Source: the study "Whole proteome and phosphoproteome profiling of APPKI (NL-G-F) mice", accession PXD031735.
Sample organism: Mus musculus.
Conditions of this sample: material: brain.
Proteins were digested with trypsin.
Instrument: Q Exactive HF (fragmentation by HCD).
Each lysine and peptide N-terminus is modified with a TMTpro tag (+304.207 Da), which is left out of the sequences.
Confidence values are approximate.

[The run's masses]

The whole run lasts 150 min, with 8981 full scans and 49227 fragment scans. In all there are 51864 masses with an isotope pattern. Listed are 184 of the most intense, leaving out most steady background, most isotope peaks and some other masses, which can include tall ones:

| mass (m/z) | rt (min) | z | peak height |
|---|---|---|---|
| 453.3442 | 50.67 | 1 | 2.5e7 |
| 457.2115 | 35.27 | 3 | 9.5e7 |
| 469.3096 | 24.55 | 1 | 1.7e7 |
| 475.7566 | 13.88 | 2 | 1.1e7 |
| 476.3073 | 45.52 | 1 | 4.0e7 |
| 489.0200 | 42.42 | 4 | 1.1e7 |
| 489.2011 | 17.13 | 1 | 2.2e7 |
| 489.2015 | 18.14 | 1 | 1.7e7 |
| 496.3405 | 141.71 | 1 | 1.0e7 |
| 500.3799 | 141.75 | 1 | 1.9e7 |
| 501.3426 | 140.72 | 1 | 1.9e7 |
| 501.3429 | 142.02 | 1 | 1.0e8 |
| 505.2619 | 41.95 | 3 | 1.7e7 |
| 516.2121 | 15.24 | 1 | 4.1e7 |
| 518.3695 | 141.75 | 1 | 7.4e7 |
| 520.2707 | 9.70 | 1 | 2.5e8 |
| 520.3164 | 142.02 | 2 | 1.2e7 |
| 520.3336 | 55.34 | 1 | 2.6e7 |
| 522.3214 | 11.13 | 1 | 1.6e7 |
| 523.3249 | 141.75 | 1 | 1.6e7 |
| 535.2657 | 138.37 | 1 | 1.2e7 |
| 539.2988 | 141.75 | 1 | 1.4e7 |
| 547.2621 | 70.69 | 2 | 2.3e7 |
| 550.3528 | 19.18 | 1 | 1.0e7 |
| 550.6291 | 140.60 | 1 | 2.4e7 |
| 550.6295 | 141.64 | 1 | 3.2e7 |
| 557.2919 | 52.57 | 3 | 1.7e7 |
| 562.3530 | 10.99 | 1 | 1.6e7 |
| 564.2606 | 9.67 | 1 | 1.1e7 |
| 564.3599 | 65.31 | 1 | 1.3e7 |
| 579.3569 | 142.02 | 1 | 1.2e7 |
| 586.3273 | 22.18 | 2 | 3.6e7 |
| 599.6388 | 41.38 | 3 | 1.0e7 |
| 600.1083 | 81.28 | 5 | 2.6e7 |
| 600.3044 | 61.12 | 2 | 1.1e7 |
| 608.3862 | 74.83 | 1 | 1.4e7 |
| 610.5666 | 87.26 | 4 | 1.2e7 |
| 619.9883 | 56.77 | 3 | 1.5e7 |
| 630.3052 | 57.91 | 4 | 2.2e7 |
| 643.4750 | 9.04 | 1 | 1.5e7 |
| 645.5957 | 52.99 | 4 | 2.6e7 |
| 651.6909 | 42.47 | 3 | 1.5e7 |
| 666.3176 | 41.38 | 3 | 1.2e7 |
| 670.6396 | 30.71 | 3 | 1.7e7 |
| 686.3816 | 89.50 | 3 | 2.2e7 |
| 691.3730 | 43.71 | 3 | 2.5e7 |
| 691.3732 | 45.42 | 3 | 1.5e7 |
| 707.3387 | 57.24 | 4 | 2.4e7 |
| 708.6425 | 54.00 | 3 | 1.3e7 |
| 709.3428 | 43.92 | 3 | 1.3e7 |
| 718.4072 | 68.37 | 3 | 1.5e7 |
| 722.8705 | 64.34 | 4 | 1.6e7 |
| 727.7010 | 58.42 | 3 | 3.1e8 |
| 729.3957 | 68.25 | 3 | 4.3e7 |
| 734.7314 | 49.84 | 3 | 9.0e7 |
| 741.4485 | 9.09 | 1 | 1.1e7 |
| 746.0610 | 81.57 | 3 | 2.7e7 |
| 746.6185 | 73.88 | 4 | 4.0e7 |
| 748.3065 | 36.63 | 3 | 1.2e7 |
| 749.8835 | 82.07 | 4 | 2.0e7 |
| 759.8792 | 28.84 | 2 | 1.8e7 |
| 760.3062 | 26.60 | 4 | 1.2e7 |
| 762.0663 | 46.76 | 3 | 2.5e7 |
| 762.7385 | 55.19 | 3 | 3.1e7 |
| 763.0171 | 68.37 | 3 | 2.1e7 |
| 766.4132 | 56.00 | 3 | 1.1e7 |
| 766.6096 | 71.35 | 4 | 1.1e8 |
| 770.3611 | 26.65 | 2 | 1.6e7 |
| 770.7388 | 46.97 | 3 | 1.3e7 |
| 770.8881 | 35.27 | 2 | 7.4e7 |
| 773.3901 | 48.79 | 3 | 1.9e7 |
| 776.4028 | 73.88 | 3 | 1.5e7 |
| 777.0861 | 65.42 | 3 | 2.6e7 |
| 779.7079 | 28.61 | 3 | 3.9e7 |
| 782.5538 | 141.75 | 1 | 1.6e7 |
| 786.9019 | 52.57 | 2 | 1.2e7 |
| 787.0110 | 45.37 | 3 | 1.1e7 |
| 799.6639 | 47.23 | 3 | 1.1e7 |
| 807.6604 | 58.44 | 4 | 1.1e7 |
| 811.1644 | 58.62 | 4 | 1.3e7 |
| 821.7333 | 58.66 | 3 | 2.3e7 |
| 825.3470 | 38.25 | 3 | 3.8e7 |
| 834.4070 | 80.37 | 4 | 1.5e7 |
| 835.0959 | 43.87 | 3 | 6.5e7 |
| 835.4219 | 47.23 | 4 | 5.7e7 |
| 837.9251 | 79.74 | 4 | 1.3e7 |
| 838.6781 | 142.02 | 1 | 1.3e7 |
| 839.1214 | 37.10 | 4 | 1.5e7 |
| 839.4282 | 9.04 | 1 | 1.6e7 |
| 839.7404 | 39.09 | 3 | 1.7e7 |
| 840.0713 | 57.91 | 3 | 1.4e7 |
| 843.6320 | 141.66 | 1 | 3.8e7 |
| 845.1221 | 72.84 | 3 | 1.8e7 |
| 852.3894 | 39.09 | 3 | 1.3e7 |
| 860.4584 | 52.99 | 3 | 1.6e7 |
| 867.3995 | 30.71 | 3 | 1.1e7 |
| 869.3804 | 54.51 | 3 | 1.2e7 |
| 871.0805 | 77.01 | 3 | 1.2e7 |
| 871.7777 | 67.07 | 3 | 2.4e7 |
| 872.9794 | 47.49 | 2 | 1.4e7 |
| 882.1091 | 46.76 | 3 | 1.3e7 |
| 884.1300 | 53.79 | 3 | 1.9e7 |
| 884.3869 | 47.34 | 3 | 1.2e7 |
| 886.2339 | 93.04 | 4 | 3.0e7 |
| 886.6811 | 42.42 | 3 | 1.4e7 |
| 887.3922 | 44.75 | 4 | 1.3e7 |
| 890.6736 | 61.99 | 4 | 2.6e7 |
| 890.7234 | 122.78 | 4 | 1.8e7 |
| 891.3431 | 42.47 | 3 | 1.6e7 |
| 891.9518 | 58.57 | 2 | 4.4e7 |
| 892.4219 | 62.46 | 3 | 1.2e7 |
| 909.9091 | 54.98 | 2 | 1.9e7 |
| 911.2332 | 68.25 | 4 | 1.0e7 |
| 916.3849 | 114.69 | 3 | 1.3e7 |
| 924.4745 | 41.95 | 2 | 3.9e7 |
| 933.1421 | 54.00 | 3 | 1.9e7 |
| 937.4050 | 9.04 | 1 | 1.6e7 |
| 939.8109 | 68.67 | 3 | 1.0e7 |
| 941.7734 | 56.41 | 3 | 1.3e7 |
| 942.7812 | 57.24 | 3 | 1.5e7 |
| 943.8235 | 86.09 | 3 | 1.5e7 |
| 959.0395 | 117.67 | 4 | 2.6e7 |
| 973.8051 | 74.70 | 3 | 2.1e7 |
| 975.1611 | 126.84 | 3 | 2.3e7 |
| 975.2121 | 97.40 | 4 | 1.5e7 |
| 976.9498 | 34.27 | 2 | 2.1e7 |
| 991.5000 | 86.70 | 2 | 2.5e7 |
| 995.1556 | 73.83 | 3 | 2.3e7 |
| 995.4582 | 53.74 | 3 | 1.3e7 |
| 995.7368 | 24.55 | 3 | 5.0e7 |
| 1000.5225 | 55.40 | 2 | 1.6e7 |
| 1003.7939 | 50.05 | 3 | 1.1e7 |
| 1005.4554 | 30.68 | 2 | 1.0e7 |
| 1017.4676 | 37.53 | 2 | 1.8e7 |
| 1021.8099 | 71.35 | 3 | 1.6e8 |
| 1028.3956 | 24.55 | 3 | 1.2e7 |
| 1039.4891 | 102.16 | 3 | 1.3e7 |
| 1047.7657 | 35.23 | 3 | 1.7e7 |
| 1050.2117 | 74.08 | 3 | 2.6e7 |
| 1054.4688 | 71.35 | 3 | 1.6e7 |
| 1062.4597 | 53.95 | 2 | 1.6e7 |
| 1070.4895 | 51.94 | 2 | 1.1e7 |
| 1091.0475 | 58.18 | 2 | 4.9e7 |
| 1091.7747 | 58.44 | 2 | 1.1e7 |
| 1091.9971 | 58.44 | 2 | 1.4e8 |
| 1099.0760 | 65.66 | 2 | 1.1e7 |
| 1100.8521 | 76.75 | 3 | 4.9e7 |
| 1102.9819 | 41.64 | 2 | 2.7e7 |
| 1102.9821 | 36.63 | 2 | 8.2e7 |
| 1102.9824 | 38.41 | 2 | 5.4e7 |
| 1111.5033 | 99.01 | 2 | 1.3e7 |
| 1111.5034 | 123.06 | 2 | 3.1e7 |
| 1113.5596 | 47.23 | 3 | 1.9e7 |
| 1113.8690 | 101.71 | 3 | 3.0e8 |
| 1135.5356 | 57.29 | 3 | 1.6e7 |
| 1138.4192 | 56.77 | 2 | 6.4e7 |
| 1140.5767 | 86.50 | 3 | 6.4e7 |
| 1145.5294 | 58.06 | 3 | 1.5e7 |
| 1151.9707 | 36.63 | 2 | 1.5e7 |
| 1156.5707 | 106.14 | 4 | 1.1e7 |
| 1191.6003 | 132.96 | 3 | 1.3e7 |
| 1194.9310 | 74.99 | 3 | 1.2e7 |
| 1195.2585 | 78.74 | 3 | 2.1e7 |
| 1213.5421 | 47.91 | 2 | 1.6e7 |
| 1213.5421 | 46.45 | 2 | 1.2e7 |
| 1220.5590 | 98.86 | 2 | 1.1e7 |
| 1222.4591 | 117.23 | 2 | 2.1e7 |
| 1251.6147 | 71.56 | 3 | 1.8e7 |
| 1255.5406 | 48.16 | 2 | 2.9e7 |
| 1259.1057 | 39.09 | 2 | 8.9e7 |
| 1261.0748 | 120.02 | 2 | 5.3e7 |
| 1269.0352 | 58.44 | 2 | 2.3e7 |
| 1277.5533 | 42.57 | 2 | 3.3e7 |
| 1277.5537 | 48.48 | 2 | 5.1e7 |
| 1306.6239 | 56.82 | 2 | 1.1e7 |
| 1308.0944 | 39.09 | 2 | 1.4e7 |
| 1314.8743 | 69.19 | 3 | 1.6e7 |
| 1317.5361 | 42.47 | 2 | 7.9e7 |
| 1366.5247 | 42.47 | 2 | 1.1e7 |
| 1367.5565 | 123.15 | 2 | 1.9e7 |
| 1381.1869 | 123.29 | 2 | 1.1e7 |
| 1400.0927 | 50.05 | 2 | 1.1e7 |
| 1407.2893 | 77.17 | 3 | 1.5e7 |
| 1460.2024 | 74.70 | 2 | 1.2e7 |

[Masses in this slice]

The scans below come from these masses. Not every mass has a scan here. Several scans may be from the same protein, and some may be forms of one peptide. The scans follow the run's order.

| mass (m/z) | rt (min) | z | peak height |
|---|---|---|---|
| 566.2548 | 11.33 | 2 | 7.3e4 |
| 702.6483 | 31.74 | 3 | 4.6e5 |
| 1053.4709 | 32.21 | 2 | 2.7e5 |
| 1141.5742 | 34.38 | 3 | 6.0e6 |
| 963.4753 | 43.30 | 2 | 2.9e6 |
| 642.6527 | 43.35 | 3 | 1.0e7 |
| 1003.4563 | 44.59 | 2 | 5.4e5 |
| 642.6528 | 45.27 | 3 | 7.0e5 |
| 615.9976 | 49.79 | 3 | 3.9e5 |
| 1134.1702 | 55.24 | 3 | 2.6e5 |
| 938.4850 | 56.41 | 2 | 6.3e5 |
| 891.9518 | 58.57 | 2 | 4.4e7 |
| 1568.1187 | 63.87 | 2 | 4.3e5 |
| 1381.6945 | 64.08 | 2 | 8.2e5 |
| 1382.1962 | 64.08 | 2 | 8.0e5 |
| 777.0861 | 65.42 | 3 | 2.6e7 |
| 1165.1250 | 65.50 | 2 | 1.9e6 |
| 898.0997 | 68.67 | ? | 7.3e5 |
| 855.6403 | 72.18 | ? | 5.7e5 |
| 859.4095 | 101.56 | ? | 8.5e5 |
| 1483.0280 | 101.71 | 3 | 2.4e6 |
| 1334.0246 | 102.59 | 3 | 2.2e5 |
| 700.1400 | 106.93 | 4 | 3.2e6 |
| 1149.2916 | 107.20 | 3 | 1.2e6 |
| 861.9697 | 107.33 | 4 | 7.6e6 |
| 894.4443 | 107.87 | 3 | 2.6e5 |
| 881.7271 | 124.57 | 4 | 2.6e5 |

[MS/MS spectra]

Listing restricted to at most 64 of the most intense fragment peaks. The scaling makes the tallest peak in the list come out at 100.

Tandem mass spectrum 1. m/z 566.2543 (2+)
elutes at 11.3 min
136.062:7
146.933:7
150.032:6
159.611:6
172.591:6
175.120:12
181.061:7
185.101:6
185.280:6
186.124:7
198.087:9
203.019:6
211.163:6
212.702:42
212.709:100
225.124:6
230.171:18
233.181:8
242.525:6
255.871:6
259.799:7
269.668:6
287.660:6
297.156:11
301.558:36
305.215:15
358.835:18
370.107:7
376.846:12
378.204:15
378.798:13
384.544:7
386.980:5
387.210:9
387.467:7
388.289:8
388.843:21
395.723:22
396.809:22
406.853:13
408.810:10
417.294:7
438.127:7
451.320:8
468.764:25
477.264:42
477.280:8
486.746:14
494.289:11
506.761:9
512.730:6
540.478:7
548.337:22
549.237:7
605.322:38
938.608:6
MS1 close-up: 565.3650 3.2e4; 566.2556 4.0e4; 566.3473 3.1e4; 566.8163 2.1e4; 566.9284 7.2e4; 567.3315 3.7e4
Sequence: no reliable match

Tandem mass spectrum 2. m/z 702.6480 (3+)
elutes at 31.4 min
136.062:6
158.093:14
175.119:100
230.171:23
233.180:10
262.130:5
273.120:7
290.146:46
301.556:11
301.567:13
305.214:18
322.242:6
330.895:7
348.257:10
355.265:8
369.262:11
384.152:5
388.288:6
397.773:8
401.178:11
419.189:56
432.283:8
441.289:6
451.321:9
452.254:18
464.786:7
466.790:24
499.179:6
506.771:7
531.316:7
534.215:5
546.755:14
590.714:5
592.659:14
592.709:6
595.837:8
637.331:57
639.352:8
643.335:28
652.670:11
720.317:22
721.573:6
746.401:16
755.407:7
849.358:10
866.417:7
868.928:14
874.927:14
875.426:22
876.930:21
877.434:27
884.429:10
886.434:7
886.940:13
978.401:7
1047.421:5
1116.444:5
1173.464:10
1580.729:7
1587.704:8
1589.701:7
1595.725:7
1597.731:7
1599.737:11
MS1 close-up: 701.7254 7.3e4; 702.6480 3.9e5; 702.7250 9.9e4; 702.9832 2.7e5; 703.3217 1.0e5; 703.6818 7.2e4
Sequence: KGS[+79.9663]S[+79.9663]EESVDEDR (99%)
Protein: Ankyrin-2 (Ank2, Q8C8R3)
Ion assignments: 175.119 -> y1, 419.189 -> y3, 290.146 -> y2, 720.317 -> y6, 305.214 -> tag ion, 158.093 -> y1-NH3, 369.262 -> b1 2+, 401.178 -> y3-H2O, 849.358 -> y7, 432.283 -> b3-H3PO4 2+, 397.773 -> b2 2+, 978.401 -> y8, 273.120 -> y2-NH3, 1047.421 -> y9-H3PO4, 534.215 -> y4

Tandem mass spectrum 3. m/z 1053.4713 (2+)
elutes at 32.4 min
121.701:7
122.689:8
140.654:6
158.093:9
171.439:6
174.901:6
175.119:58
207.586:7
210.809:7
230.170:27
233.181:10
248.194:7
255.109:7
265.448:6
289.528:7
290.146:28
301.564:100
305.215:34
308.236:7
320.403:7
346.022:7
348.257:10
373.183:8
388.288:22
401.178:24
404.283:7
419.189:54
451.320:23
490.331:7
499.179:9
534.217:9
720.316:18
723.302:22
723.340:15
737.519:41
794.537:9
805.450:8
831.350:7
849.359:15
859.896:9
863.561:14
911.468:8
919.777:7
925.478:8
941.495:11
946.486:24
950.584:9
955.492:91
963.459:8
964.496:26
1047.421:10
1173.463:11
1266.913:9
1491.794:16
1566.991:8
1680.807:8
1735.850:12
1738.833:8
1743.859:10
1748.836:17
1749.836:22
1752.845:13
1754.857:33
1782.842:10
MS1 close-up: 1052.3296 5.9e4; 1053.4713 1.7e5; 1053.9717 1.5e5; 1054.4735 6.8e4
Same neutral mass as scan 2, in a different charge state. Shared peaks include scan 2's y1, y2, y3, y4, y6 and y7.
Sequence: KGS[+79.9663]S[+79.9663]EESVDEDR (98%)
Protein: Ankyrin-2 (Ank2, Q8C8R3)
Ion assignments: 175.119 -> y1, 419.189 -> y3, 737.519 -> b1, 305.215 -> tag ion, 290.146 -> y2, 401.178 -> y3-H2O, 720.316 -> y6, 849.359 -> y7, 863.561 -> b3-H3PO4, 1047.421 -> y9-H3PO4, 794.537 -> b2, 158.093 -> y1-NH3, 534.217 -> y4, 831.350 -> y7-H2O

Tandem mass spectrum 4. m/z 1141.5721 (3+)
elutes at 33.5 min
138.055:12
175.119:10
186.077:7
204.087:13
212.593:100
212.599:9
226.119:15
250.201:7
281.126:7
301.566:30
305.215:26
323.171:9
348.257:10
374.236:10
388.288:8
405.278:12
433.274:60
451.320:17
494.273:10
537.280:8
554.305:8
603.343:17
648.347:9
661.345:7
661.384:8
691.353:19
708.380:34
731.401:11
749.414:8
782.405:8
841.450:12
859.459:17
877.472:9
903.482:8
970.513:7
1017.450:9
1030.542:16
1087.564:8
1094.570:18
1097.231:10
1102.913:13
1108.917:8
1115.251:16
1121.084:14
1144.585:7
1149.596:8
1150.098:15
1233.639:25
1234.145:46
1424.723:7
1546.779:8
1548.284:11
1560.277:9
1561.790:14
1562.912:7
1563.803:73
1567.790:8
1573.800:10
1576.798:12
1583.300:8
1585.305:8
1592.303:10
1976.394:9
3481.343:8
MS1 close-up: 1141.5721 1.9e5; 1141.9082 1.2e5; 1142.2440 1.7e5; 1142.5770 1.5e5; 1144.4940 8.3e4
Sequence: QTS[+79.9663]QQPAGPPAQQRPPPQGGPPQPGPGPQR (75%); alternatively QT[+79.9663]SQQPAGPPAQQRPPPQGGPPQPGPGPQR (15%)
Protein: Synapsin-1 (Syn1, O88935)
Ion assignments for the leading candidate: 1563.803 -> y16, 433.274 -> b1, 1234.145 -> y25 2+ 13C, 708.380 -> y7, 305.215 -> tag ion, 1233.639 -> y25 2+, 691.353 -> y7-NH3, 603.343 -> b3-H3PO4, 859.459 -> b5-H3PO4, 1030.542 -> y10, 1150.098 -> y23 2+ 13C, 226.119 -> int PAG, 1121.084 -> y22 2+, 405.278 -> a1, 731.401 -> b4-H3PO4, 175.119 -> y1, 323.171 -> int PPQ, 782.405 -> y16 2+, 1149.596 -> y23 2+, 1108.917 -> precursor-H3PO4 3+, 537.280 -> y5-NH3, 1087.564 -> y11, 554.305 -> y5, 1546.779 -> y16-NH3, 1144.585 -> y12

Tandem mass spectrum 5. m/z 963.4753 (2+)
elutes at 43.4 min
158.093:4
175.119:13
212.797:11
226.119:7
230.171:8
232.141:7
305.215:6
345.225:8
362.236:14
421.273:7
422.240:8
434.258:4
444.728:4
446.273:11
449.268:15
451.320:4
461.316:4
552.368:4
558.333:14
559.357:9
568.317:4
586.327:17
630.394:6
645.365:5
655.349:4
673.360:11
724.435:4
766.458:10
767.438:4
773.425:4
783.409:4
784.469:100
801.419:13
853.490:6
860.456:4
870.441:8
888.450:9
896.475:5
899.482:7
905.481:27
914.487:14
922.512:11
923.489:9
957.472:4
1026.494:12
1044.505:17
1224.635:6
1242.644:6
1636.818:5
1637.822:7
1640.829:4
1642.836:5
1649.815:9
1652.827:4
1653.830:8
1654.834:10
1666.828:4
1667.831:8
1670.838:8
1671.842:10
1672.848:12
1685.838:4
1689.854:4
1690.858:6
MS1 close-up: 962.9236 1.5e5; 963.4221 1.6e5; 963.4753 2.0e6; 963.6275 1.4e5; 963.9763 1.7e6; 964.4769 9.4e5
Sequence: GSHSQSSS[+79.9663]PGALTLGR (99%)
Protein: Synapsin-1 (Syn1, O88935)
Ion assignments: 784.469 -> y8, 1044.505 -> b8-H3PO4, 586.327 -> b3, 449.268 -> b2, 558.333 -> a3, 362.236 -> b1, 914.487 -> precursor-H3PO4 2+, 175.119 -> y1, 801.419 -> b5, 446.273 -> y4, 673.360 -> b4, 766.458 -> y8-H2O, 559.357 -> y5, 888.450 -> b6, 345.225 -> y3, 870.441 -> b6-H2O, 232.141 -> y2, 226.119 -> int PGA, 421.273 -> a2, 305.215 -> tag ion, 853.490 -> y9-H3PO4, 1242.644 -> y13-H3PO4, 630.394 -> y6, 645.365 -> a4, 158.093 -> y1-NH3, 783.409 -> b5-H2O, 767.438 -> y8-NH3, 957.472 -> b7-H2O, 655.349 -> b4-H2O, 773.425 -> a5, 860.456 -> a6, 568.317 -> b3-H2O

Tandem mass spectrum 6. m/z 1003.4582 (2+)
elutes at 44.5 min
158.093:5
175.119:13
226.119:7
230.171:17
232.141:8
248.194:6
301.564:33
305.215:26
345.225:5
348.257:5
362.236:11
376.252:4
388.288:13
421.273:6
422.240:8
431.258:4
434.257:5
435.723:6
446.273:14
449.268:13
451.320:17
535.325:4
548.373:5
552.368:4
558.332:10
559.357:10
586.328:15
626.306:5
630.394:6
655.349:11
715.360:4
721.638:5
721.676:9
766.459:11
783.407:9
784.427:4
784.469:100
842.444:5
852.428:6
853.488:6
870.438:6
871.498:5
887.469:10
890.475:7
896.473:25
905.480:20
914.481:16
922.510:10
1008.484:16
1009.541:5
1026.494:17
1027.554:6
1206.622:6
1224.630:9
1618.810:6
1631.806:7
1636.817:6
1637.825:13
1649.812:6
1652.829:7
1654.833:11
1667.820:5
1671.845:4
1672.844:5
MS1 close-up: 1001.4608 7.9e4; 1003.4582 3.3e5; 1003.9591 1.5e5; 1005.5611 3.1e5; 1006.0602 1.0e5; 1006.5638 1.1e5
Relative to scan 5, the neutral mass is about 79.97 Da heavier. The peaks in common include scan 5's b3, y1, y2, y3, y4, y5, y6 and y8.
Sequence: GSHS[+79.9663]QSSS[+79.9663]PGALTLGR (85%); alternatively GSHS[+79.9663]QSS[+79.9663]SPGALTLGR (10%)
Protein: Synapsin-1 (Syn1, O88935)
Ion assignments for the leading candidate: 784.469 -> y8, 305.215 -> tag ion, 586.328 -> b3, 446.273 -> y4, 175.119 -> y1, 449.268 -> b2, 362.236 -> b1, 766.459 -> y8-H2O, 655.349 -> b4-H3PO4, 559.357 -> y5, 558.332 -> a3, 783.407 -> b5-H3PO4, 232.141 -> y2, 226.119 -> int PGA, 853.488 -> y9-H3PO4, 421.273 -> a2, 870.438 -> b6-H3PO4, 630.394 -> y6, 1027.554 -> y11-H3PO4, 158.093 -> y1-NH3, 345.225 -> y3, 431.258 -> b2-H2O

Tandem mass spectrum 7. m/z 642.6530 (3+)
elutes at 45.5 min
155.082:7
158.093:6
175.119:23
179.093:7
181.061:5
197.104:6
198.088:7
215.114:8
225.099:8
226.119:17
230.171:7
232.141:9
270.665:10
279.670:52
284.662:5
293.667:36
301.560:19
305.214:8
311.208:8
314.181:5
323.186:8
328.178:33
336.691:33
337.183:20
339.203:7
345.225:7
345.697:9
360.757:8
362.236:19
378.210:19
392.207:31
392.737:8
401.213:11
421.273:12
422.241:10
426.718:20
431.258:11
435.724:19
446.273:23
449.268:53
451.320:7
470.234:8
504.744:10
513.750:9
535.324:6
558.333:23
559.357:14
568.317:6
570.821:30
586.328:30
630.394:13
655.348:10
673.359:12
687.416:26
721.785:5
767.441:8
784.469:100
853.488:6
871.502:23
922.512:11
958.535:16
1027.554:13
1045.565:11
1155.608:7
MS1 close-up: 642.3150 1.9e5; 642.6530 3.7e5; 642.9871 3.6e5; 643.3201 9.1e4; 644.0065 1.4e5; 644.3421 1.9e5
The same neutral mass as scan 5, in a different charge state, but 2 min later. A modification may sit on another residue here, which would move the fragments between the two sites. Shared peaks include that scan's b4, y1, y2, y3, y4, y5, y6 and y8.
Sequence: GSHSQS[+79.9663]SSPGALTLGR (90%); alternatively GSHS[+79.9663]QSSSPGALTLGR (5%)
Protein: Synapsin-1 (Syn1, O88935)
Ion assignments for the leading candidate: 784.469 -> y8, 449.268 -> b2, 293.667 -> b3 2+, 328.178 -> b4-H2O 2+, 392.207 -> b5-H2O 2+, 586.328 -> b3, 687.416 -> y7, 871.502 -> y9, 175.119 -> y1, 446.273 -> y4, 558.333 -> a3, 337.183 -> b4 2+, 362.236 -> b1, 435.724 -> b6-H3PO4 2+, 226.119 -> int PGA, 958.535 -> y10, 559.357 -> y5, 630.394 -> y6, 1027.554 -> y11-H3PO4, 673.359 -> b4, 421.273 -> a2, 431.258 -> b2-H2O, 401.213 -> b5 2+, 655.348 -> b4-H2O, 232.141 -> y2, 305.214 -> tag ion, 215.114 -> y2-NH3, 767.441 -> y8-NH3, 225.099 -> int SH, 392.737 -> y8 2+, 345.225 -> y3, 155.082 -> int PG, 339.203 -> int PGAL, 1155.608 -> y12-H3PO4, 197.104 -> int SH-CO, 158.093 -> y1-NH3, 568.317 -> b3-H2O, 853.488 -> y9-H2O, 284.662 -> b3-H2O 2+

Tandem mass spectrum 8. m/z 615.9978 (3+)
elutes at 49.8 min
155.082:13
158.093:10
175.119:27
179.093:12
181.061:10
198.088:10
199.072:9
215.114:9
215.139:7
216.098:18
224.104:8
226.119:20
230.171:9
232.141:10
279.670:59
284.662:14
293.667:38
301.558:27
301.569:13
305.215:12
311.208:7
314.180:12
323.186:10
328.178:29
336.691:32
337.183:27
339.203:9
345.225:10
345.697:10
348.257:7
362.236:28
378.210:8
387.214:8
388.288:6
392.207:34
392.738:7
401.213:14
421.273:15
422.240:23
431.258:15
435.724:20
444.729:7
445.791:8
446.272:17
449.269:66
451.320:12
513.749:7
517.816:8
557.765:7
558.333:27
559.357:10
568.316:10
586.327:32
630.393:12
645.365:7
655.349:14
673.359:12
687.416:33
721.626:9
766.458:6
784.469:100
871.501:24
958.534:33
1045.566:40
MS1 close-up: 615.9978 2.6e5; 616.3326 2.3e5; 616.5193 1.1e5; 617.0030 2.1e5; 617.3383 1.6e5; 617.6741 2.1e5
Relative to scan 5, this peptide measures about 79.96 Da lighter. Shared peaks include that scan's b4, y1, y2, y3, y4, y5, y6 and y8.
Sequence: GSHSQSSSPGALTLGR (99%)
Protein: Synapsin-1 (Syn1, O88935)
Ion assignments: 784.469 -> y8, 449.269 -> b2, 1045.566 -> y11, 293.667 -> b3 2+, 392.207 -> b5-H2O 2+, 687.416 -> y7, 958.534 -> y10, 586.327 -> b3, 328.178 -> b4-H2O 2+, 362.236 -> b1, 337.183 -> b4 2+, 175.119 -> y1, 558.333 -> a3, 871.501 -> y9, 435.724 -> b6-H2O 2+, 226.119 -> int PGA, 216.098 -> int SQ, 446.272 -> y4, 431.258 -> b2-H2O, 421.273 -> a2, 655.349 -> b4-H2O, 284.662 -> b3-H2O 2+, 401.213 -> b5 2+, 155.082 -> int PG, 630.393 -> y6, 673.359 -> b4, 305.215 -> tag ion, 559.357 -> y5, 568.316 -> b3-H2O, 232.141 -> y2, 158.093 -> y1-NH3, 345.225 -> y3, 198.088 -> int SQ-H2O, 339.203 -> int PGAL, 215.114 -> y2-NH3, 444.729 -> b6 2+, 215.139 -> int LT, 645.365 -> a4, 392.738 -> y8 2+, 766.458 -> y8-H2O

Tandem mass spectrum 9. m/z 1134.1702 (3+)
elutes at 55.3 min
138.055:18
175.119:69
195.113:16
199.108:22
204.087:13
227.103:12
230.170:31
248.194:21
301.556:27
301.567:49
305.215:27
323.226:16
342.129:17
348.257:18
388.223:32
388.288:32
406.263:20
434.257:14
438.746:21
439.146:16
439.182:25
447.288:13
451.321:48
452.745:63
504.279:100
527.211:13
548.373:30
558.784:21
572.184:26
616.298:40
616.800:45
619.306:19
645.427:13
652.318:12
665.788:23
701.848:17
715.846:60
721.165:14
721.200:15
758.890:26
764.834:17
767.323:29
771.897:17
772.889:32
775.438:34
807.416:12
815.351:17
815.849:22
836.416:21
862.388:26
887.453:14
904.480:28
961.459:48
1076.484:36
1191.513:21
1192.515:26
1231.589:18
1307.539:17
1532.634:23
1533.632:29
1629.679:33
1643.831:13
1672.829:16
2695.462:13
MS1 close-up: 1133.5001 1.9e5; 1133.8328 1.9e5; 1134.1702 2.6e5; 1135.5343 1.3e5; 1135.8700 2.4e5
Sequence: TSRGS[+79.9663]EPDDAQLQPPEDDDVNEDTVER selected as M+2 (75%); alternatively TS[+79.9663]RGSEPDDAQLQPPEDDDVNEDTVER selected as M+2 (20%)
Protein: RELT-like protein 2 (Rell2, Q8BRJ3)
Ion assignments for the leading candidate: 504.279 -> y4, 175.119 -> y1, 452.745 -> b6-H3PO4 2+, 715.846 -> b11-H3PO4 2+, 961.459 -> y8, 616.800 -> b9-H3PO4 2+ 13C, 616.298 -> b9-H3PO4 2+, 1076.484 -> y9, 775.438 -> b5-H3PO4, 1629.679 -> y14, 388.223 -> b5-H3PO4 2+, 1533.632 -> y13 13C, 904.480 -> b6-H3PO4, 305.215 -> tag ion, 1192.515 -> y10 13C, 572.184 -> int PEDDD, 862.388 -> y7, 439.182 -> int PPED, 1532.634 -> y13, 199.108 -> int EP-CO, 815.849 -> y14 2+ 13C, 558.784 -> b8-H3PO4 2+, 836.416 -> b13-H3PO4 2+, 1191.513 -> y10, 406.263 -> b1, 619.306 -> y5, 1231.589 -> b9-H3PO4, 764.834 -> b11 2+, 342.129 -> int EPD, 815.351 -> y14 2+, 195.113 -> int PP, 527.211 -> int PDDAQ, 227.103 -> int EP

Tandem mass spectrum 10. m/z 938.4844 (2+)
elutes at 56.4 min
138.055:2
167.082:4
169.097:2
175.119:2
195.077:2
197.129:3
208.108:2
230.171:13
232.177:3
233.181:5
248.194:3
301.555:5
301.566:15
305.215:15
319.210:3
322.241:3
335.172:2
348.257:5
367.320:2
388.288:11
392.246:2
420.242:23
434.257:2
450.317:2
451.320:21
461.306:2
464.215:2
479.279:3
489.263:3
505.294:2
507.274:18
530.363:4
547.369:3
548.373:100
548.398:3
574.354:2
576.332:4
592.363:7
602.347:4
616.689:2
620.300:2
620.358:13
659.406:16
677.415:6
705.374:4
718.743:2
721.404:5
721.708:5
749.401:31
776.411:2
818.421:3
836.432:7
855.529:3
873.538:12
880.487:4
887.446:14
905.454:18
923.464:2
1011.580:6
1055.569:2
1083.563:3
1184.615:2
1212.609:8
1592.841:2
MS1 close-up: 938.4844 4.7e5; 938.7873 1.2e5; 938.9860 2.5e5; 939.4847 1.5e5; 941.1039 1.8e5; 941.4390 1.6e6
Sequence: DSLESS[+79.9663]PVEPK (99%)
Protein: Ankyrin-2 (Ank2, Q8C8R3)
Ion assignments: 548.373 -> y2, 749.401 -> b4, 420.242 -> b1, 451.320 -> y1, 507.274 -> b2, 905.454 -> b6-H3PO4, 659.406 -> y3-H2O, 305.215 -> tag ion, 620.358 -> b3, 873.538 -> y5, 592.363 -> a3, 836.432 -> b5, 677.415 -> y3, 721.404 -> a4, 530.363 -> y2-H2O, 602.347 -> b3-H2O, 489.263 -> b2-H2O, 479.279 -> a2, 855.529 -> y5-H2O, 818.421 -> b5-H2O, 197.129 -> int PV, 620.300 -> y8-NH3 2+, 392.246 -> a1

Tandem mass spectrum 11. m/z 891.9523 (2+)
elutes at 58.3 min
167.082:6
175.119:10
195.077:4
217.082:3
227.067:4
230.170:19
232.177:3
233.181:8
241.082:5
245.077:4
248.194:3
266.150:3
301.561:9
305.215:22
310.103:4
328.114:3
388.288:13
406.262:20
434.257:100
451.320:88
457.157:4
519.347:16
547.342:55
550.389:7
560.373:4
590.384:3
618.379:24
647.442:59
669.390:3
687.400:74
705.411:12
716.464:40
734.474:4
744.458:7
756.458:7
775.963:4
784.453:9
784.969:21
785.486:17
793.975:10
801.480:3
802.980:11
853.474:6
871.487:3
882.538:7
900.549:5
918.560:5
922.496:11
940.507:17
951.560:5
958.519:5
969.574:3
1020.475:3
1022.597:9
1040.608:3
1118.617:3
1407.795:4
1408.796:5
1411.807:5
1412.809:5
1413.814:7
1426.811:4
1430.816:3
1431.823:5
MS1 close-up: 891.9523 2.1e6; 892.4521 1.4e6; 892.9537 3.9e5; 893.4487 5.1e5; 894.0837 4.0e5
Sequence: EIAS[+79.9663]PSS[+79.9663]PVK (80%); alternatively EIASPS[+79.9663]S[+79.9663]PVK (15%)
Protein: Ankyrin-2 (Ank2, Q8C8R3)
Ion assignments for the leading candidate: 434.257 -> b1, 451.320 -> y1, 687.400 -> b4-H3PO4, 647.442 -> y3, 547.342 -> b2, 716.464 -> y4-H3PO4, 618.379 -> b3, 305.215 -> tag ion, 406.262 -> a1, 519.347 -> a2, 784.453 -> b5-H3PO4, 550.389 -> y2, 900.549 -> y6-H3PO4, 590.384 -> a3, 871.487 -> b6-H3PO4

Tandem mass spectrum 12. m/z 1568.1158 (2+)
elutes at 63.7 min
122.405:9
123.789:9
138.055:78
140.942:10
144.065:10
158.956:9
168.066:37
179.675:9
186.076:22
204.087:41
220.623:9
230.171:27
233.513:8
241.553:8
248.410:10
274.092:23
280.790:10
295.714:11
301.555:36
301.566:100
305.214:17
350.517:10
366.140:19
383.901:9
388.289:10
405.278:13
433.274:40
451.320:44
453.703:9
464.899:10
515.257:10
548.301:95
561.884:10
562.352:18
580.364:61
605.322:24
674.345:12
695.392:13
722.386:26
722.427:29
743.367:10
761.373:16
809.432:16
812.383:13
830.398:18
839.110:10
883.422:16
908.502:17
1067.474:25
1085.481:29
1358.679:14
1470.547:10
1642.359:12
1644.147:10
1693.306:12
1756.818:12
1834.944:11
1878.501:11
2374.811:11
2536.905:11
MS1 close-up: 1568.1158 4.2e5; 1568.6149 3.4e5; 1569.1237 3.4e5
Sequence: QDGS[+79.9663]SS[+79.9663]AS[+79.9663]DPDADYSAEVNDEK (60%); alternatively QDGSS[+79.9663]S[+79.9663]AS[+79.9663]DPDADYSAEVNDEK (25%); alternatively QDGS[+79.9663]S[+79.9663]SAS[+79.9663]DPDADYSAEVNDEK (5%)
Protein: Ankyrin-2 (Ank2, Q8C8R3)
Ion assignments for the leading candidate: 548.301 -> b2, 580.364 -> y2, 451.320 -> y1, 433.274 -> b1, 605.322 -> b3, 562.352 -> y2-H2O, 305.214 -> tag ion, 908.502 -> y5, 809.432 -> y4, 761.373 -> b5-H3PO4, 1358.679 -> y9, 695.392 -> y3, 405.278 -> a1, 1756.818 -> y13, 674.345 -> b4-H3PO4

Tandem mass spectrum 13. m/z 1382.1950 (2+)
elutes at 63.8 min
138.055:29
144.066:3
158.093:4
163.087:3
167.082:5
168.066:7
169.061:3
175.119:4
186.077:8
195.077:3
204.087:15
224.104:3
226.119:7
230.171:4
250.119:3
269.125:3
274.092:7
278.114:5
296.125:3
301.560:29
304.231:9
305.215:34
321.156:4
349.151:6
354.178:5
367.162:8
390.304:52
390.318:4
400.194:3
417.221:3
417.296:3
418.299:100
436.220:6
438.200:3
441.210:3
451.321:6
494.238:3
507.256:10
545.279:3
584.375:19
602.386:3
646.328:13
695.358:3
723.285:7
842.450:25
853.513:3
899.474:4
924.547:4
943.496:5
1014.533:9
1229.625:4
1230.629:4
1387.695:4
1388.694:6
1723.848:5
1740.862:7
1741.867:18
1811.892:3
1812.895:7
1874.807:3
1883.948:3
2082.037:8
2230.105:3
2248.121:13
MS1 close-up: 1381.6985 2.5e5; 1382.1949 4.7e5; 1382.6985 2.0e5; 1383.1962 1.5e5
Sequence: LPS[+79.9663]PTAAPQQSASQATPVTQGQGR selected as M+1 (60%); alternatively LPSPT[+79.9663]AAPQQSASQATPVTQGQGR selected as M+1 (40%)
Protein: Synapsin-1 (Syn1, O88935)
Ion assignments for the leading candidate: 418.299 -> b1, 390.304 -> a1, 305.215 -> tag ion, 842.450 -> y8, 584.375 -> b3-H3PO4, 1741.867 -> y17 13C, 646.328 -> y6, 1014.533 -> y10, 226.119 -> int PQ, 1812.895 -> y18 13C, 1740.862 -> y17, 1388.694 -> y14 13C, 354.178 -> int PQQ, 1723.848 -> y17-NH3, 943.496 -> y9, 175.119 -> y1, 1387.695 -> y14, 1230.629 -> y12 13C, 924.547 -> b7-H3PO4, 1229.625 -> y12, 158.093 -> y1-NH3, 1811.892 -> y18, 545.279 -> y5, 417.221 -> y4, 400.194 -> y4-NH3, 441.210 -> int PQQS, 853.513 -> b6-H3PO4

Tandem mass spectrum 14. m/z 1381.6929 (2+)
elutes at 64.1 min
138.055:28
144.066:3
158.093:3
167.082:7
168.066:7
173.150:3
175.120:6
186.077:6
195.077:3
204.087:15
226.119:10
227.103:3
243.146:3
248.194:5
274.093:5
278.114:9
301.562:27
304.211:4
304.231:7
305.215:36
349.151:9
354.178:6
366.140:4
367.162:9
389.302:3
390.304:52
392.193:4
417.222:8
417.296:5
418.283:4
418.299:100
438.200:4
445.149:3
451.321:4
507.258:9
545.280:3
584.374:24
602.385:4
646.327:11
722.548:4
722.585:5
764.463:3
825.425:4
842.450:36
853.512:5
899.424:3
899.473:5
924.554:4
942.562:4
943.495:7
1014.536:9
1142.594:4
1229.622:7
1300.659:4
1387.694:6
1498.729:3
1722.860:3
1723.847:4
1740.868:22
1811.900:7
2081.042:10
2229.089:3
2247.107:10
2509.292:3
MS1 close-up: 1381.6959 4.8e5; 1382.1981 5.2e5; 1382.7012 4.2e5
Sequence: LPS[+79.9663]PTAAPQQSASQATPVTQGQGR (95%); alternatively LPSPT[+79.9663]AAPQQSASQATPVTQGQGR (5%)
Protein: Synapsin-1 (Syn1, O88935)
Ion assignments for the leading candidate: 418.299 -> b1, 390.304 -> a1, 842.450 -> y8, 305.215 -> tag ion, 584.374 -> b3-H3PO4, 1740.868 -> y17, 646.327 -> y6, 226.119 -> int PQ, 2247.107 -> y23-H3PO4, 2081.042 -> y21, 1014.536 -> y10, 417.222 -> y4, 1229.622 -> y12, 943.495 -> y9, 1811.900 -> y18, 1387.694 -> y14, 175.120 -> y1, 354.178 -> int PQQ, 853.512 -> b6-H3PO4, 1142.594 -> y11, 1723.847 -> y17-NH3, 1300.659 -> y13, 825.425 -> y8-NH3, 924.554 -> b7-H3PO4, 158.093 -> y1-NH3, 1722.860 -> y17-H2O, 545.280 -> y5, 1498.729 -> y15-NH3

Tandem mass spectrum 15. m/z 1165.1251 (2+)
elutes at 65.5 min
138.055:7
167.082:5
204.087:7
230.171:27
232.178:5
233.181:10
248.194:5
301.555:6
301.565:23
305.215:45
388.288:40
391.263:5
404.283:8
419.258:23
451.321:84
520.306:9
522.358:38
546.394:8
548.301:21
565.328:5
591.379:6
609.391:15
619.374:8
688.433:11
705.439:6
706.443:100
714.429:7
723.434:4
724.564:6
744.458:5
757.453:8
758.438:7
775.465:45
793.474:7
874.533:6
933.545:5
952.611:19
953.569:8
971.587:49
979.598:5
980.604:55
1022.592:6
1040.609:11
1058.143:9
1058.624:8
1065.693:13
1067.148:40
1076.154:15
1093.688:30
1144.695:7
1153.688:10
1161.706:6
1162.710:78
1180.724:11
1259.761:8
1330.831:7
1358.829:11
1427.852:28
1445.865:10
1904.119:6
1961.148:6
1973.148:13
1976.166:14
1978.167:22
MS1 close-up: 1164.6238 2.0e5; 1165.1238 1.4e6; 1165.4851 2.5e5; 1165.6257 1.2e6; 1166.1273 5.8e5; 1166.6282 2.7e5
Sequence: NEKLS[+79.9663]PVS[+79.9663]PSAK (98%)
Protein: Ankyrin-2 (Ank2, Q8C8R3)
Ion assignments: 706.443 -> y4, 451.321 -> y1, 1162.710 -> b5-H3PO4, 980.604 -> b3, 971.587 -> y7-H3PO4, 775.465 -> y5-H3PO4, 305.215 -> tag ion, 522.358 -> y2, 1093.688 -> b4, 419.258 -> b1, 548.301 -> b2, 952.611 -> a3, 609.391 -> y3, 1065.693 -> a4, 688.433 -> y4-H2O, 1358.829 -> b7-H3PO4, 520.306 -> a2, 1259.761 -> b6-H3PO4, 546.394 -> int KL, 874.533 -> y6-H3PO4, 591.379 -> y3-H2O, 391.263 -> a1

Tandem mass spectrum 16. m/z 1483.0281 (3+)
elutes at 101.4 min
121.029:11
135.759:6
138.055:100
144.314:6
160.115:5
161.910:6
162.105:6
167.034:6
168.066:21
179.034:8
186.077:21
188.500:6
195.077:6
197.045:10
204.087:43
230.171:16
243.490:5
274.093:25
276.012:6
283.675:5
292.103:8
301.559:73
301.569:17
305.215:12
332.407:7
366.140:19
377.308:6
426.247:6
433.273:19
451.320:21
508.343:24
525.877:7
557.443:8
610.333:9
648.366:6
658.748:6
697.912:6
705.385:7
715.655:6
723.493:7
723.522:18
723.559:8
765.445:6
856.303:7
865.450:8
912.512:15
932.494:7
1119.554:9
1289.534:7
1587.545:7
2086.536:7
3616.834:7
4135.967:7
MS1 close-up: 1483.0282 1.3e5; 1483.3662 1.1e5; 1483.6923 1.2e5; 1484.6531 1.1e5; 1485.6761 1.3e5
Sequence: not identified

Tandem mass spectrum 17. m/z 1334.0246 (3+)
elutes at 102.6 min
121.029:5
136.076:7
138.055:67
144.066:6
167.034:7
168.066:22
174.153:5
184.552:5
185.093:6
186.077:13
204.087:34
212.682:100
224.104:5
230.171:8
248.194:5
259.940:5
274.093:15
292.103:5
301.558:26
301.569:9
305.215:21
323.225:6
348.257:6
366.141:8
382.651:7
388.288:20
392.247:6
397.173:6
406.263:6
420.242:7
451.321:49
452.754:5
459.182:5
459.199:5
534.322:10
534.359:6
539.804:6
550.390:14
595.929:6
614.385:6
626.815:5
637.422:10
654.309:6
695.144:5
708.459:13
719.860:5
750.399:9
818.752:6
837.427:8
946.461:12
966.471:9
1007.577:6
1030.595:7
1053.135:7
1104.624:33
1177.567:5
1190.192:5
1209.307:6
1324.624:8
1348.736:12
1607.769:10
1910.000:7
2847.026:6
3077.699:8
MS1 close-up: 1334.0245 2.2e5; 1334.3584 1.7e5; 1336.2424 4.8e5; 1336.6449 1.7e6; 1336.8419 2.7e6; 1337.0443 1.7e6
Sequence: TQSESETQESLT[+79.9663]PSEVTKPFPPSDASVK selected as M+1 (55%); alternatively TQSESETQES[+79.9663]LTPSEVTKPFPPSDASVK selected as M+1 (20%); alternatively TQSESETQESLTPS[+79.9663]EVTKPFPPSDASVK selected as M+1 (10%); alternatively TQSESETQESLTPSEVT[+79.9663]KPFPPSDASVK selected as M+1 (5%)
Protein: Ankyrin-2 (Ank2, Q8C8R3)
Ion assignments for the leading candidate: 451.321 -> y1, 1104.624 -> y8, 305.215 -> tag ion, 550.390 -> y2, 708.459 -> y4, 1348.736 -> y10, 1607.769 -> b12-H3PO4, 637.422 -> y3, 534.322 -> b2, 966.471 -> b6, 750.399 -> b4, 837.427 -> b5, 1324.624 -> b9, 1007.577 -> y7, 406.263 -> b1, 397.173 -> int PPSD, 1177.567 -> b8-H2O

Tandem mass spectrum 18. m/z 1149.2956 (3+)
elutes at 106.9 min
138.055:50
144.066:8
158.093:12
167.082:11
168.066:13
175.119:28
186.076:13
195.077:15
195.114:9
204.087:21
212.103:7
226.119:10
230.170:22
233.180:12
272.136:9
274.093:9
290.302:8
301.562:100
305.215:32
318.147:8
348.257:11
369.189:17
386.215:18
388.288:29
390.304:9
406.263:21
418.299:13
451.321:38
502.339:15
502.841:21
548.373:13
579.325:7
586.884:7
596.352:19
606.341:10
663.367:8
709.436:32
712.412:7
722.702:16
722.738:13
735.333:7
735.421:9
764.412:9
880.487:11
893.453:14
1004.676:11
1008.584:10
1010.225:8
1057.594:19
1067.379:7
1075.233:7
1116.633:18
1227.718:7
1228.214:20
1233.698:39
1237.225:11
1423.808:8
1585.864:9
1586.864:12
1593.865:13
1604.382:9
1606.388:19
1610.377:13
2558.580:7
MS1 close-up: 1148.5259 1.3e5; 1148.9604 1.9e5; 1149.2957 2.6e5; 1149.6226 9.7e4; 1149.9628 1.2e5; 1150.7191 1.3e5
Sequence: TAEGTEPKPQGAIRS[+79.9663]PQGLELPLPNR selected as M+1 (90%)
Protein: Ankyrin-2 (Ank2, Q8C8R3)
Ion assignments: 1233.698 -> y11, 305.215 -> tag ion, 709.436 -> y6, 175.119 -> y1, 406.263 -> b1, 1228.214 -> y20-H3PO4 2+ 13C, 596.352 -> y5, 1057.594 -> b15-H3PO4 2+, 386.215 -> y3, 369.189 -> y3-NH3, 893.453 -> b6, 158.093 -> y1-NH3, 606.341 -> b3, 1008.584 -> y9, 272.136 -> y2-NH3, 764.412 -> b5, 663.367 -> b4, 1227.718 -> y20-H3PO4 2+, 579.325 -> y5-NH3

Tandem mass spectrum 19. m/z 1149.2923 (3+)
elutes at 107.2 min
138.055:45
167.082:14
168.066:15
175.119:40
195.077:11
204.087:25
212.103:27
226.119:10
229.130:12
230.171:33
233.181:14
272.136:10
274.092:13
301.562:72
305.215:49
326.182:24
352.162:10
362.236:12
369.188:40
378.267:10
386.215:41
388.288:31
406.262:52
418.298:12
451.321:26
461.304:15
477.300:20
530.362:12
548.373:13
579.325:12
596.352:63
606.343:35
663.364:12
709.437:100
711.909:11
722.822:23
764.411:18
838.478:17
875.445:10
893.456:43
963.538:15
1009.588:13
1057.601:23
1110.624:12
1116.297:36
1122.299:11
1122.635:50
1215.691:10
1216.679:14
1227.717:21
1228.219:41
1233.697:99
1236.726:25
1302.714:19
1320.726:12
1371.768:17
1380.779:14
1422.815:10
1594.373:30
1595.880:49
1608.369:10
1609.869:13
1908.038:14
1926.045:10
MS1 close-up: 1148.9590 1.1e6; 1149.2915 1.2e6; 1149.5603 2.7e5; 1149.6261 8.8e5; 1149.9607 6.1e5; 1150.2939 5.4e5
Sequence: TAEGTEPKPQGAIRS[+79.9663]PQGLELPLPNR selected as M+1 (99%)
Protein: Ankyrin-2 (Ank2, Q8C8R3)
Ion assignments: 709.437 -> y6, 1233.697 -> y11, 596.352 -> y5, 406.262 -> b1, 305.215 -> tag ion, 893.456 -> b6, 386.215 -> y3, 1228.219 -> y20-H3PO4 2+ 13C, 369.188 -> y3-NH3, 175.119 -> y1, 1116.297 -> precursor-H3PO4 3+, 606.343 -> b3, 212.103 -> int PN, 1057.601 -> b15-H3PO4 2+, 1227.717 -> y20-H3PO4 2+, 477.300 -> b2, 1302.714 -> y12-H3PO4, 764.411 -> b5, 838.478 -> y7, 1216.679 -> y11-NH3, 579.325 -> y5-NH3, 663.364 -> b4, 530.362 -> int PK, 711.909 -> b8 2+, 1422.815 -> b8, 226.119 -> int PQ, 875.445 -> b6-H2O, 1215.691 -> y11-H2O, 378.267 -> a1, 272.136 -> y2-NH3

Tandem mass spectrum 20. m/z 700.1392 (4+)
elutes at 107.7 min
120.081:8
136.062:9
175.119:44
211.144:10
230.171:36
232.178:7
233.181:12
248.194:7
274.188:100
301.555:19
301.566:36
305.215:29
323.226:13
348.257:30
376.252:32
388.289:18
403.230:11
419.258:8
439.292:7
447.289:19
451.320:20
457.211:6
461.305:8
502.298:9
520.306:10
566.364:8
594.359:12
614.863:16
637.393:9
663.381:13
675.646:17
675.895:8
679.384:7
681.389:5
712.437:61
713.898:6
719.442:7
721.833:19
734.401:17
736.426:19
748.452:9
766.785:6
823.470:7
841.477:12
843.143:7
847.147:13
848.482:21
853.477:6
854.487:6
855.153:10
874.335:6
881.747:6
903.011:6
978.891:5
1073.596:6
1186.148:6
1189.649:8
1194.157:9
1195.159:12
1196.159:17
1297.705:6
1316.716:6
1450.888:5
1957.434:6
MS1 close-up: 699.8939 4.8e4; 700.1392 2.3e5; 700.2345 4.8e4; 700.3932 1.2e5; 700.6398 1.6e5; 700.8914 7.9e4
Sequence: AAFSKDES[+79.9663]KEPIVEVR (99%)
Protein: Neural cell adhesion molecule 1 (Ncam1, P13595)
Ion assignments: 274.188 -> y2, 712.437 -> y6, 175.119 -> y1, 376.252 -> b1, 348.257 -> a1, 305.215 -> tag ion, 447.289 -> b2, 736.426 -> y10-H3PO4 2+, 675.646 -> precursor-H3PO4 4+, 614.863 -> b6 2+, 663.381 -> b4-H2O, 841.477 -> y7, 594.359 -> b3, 403.230 -> y3, 211.144 -> int PI, 637.393 -> y8 2+, 502.298 -> y4, 566.364 -> a3, 120.081 -> imm(F), 1189.649 -> b13-NH3 2+, 675.895 -> precursor-H3PO4 4+ 13C, 679.384 -> b7 2+, 823.470 -> y7-H2O, 713.898 -> b8-H3PO4 2+, 681.389 -> b4

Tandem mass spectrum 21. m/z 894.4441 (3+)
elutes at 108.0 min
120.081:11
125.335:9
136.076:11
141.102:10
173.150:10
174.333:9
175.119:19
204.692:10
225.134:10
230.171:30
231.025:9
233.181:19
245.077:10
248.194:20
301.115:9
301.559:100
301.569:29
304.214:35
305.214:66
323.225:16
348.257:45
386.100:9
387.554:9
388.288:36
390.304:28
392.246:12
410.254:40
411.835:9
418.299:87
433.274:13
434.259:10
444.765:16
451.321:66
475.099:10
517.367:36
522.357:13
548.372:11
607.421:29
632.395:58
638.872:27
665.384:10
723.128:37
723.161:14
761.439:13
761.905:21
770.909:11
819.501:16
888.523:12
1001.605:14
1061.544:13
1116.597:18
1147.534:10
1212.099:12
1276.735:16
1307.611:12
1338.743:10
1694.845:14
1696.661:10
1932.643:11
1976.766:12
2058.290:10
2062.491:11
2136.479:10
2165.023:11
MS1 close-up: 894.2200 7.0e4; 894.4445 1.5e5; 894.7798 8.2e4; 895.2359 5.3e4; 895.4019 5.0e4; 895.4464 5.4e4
Sequence: IVDEQGDMDFQIS[+79.9663]PDRK (99%)
Protein: Ankyrin-2 (Ank2, Q8C8R3)
Ion assignments: 418.299 -> b1, 451.321 -> y1, 305.214 -> tag ion, 632.395 -> b3, 410.254 -> y4 2+, 517.367 -> b2, 304.214 -> y2 2+, 607.421 -> y2, 390.304 -> a1, 638.872 -> y8-H3PO4 2+, 761.905 -> y10-H3PO4 2+, 1276.735 -> y8-H3PO4, 819.501 -> y4, 444.765 -> y5-H3PO4 2+, 1001.605 -> y6-H3PO4, 1694.845 -> y12-H3PO4, 761.439 -> b4, 1061.544 -> b7, 1307.611 -> b9, 888.523 -> y5-H3PO4, 120.081 -> imm(F), 245.077 -> int DE, 301.115 -> int QGD

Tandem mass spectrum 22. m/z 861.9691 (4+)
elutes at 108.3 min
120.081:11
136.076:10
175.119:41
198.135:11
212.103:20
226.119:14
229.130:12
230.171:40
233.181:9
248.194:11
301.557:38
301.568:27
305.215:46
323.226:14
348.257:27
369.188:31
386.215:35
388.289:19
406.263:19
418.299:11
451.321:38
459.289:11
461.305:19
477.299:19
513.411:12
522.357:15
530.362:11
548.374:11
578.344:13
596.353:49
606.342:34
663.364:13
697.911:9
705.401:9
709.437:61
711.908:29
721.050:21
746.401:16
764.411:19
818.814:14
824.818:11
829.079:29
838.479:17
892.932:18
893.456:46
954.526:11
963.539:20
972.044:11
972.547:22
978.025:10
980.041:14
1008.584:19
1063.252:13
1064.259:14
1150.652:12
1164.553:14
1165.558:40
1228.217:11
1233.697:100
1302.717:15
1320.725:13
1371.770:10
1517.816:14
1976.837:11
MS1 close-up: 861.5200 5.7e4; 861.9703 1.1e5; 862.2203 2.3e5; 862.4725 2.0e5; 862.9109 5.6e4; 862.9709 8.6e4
Sequence: TAEGTEPKPQGAIRS[+79.9663]PQGLELPLPNR (99%)
Protein: Ankyrin-2 (Ank2, Q8C8R3)
Ion assignments: 1233.697 -> y11, 709.437 -> y6, 596.353 -> y5, 305.215 -> tag ion, 893.456 -> b6, 175.119 -> y1, 386.215 -> y3, 606.342 -> b3, 369.188 -> y3-NH3, 711.908 -> b8 2+, 212.103 -> int PN, 406.263 -> b1, 477.299 -> b2, 1008.584 -> y9, 764.411 -> b5, 838.479 -> y7, 746.401 -> b5-H2O, 1302.717 -> y12-H3PO4, 226.119 -> int PQ, 578.344 -> a3, 663.364 -> b4, 530.362 -> int PK, 459.289 -> b2-H2O

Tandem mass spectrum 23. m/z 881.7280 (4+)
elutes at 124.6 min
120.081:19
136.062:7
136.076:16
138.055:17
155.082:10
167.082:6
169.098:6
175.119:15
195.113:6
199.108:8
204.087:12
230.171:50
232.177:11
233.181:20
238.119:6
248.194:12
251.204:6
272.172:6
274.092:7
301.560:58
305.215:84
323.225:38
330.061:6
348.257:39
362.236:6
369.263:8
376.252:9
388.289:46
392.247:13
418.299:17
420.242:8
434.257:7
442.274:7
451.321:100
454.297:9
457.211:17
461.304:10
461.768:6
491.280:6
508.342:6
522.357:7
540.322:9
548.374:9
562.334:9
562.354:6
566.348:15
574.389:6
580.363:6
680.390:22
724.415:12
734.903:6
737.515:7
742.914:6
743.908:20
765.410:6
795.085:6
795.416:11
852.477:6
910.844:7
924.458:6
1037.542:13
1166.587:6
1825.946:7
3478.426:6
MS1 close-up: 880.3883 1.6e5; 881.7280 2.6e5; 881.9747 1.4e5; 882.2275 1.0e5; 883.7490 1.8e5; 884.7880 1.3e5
Sequence: KTS[+79.9663]TDFSEVIKQELEDNDK selected as M+1 (75%); alternatively KT[+79.9663]STDFSEVIKQELEDNDK selected as M+1 (20%)
Protein: Ankyrin-2 (Ank2, Q8C8R3)
Ion assignments for the leading candidate: 451.321 -> y1, 305.215 -> tag ion, 680.390 -> y3, 743.908 -> b8-H3PO4 2+, 120.081 -> imm(F), 566.348 -> y2, 1037.542 -> y6, 795.416 -> y4, 562.334 -> b5-H3PO4 2+, 454.297 -> b3-H3PO4 2+, 369.263 -> b1 2+, 737.515 -> b1, 1166.587 -> y7, 924.458 -> y5

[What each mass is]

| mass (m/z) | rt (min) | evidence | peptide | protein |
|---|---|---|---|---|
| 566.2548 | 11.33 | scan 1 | not assigned | - |
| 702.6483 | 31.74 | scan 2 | KGS[+79.9663]S[+79.9663]EESVDEDR | Ank2 |
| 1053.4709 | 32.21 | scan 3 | KGS[+79.9663]S[+79.9663]EESVDEDR | Ank2 |
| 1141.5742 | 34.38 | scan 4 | QTS[+79.9663]QQPAGPPAQQRPPPQGGPPQPGPGPQR (site uncertain) | Syn1 |
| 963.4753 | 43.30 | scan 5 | GSHSQSSS[+79.9663]PGALTLGR | Syn1 |
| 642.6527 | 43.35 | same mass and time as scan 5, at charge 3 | GSHSQSSS[+79.9663]PGALTLGR | Syn1 |
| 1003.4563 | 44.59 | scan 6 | GSHS[+79.9663]QSSS[+79.9663]PGALTLGR (site uncertain) | Syn1 |
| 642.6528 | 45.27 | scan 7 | GSHSQS[+79.9663]SSPGALTLGR (site uncertain) | Syn1 |
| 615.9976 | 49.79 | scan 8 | GSHSQSSSPGALTLGR | Syn1 |
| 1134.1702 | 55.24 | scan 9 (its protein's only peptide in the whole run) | TSRGS[+79.9663]EPDDAQLQPPEDDDVNEDTVER selected as M+2 (site uncertain) | Rell2 (rests on one peptide) |
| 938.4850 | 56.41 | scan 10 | DSLESS[+79.9663]PVEPK | Ank2 |
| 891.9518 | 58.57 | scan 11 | EIAS[+79.9663]PSS[+79.9663]PVK (site uncertain) | Ank2 |
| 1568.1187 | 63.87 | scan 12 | QDGS[+79.9663]SS[+79.9663]AS[+79.9663]DPDADYSAEVNDEK (site uncertain) | Ank2 |
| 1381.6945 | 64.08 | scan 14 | LPS[+79.9663]PTAAPQQSASQATPVTQGQGR (site uncertain) | Syn1 |
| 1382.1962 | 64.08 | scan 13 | LPS[+79.9663]PTAAPQQSASQATPVTQGQGR selected as M+1 (site uncertain) | Syn1 |
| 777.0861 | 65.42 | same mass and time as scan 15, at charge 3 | NEKLS[+79.9663]PVS[+79.9663]PSAK | Ank2 |
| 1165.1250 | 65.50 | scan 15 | NEKLS[+79.9663]PVS[+79.9663]PSAK | Ank2 |
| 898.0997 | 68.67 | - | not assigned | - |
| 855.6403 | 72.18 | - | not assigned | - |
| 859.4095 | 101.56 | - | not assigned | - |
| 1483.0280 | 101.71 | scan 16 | not assigned | - |
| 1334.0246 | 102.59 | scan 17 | TQSESETQESLT[+79.9663]PSEVTKPFPPSDASVK selected as M+1 (site uncertain) | Ank2 |
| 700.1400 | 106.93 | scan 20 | AAFSKDES[+79.9663]KEPIVEVR | Ncam1 |
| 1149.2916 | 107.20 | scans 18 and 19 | TAEGTEPKPQGAIRS[+79.9663]PQGLELPLPNR selected as M+1 | Ank2 |
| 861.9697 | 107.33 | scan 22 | TAEGTEPKPQGAIRS[+79.9663]PQGLELPLPNR | Ank2 |
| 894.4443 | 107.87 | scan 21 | IVDEQGDMDFQIS[+79.9663]PDRK | Ank2 |
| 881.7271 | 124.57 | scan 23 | KTS[+79.9663]TDFSEVIKQELEDNDK selected as M+1 (site uncertain) | Ank2 |

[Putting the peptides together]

- Scans 2, 3, 10, 11, 12, 15, 17, 18, 19, 21, 22 and 23: 9 peptides of Ankyrin-2 (Ank2, Q8C8R3). These scans cover residues 1697-1708, 1812-1823, 2078-2112, 2322-2375, 2426-2436, 2576-2597 and 2821-2830 of its 3898 residues.
- Scans 4, 5, 6, 7, 8, 13 and 14: 3 peptides of Synapsin-1 (Syn1, O88935). These scans cover residues 431-476 and 508-531 of its 706 residues.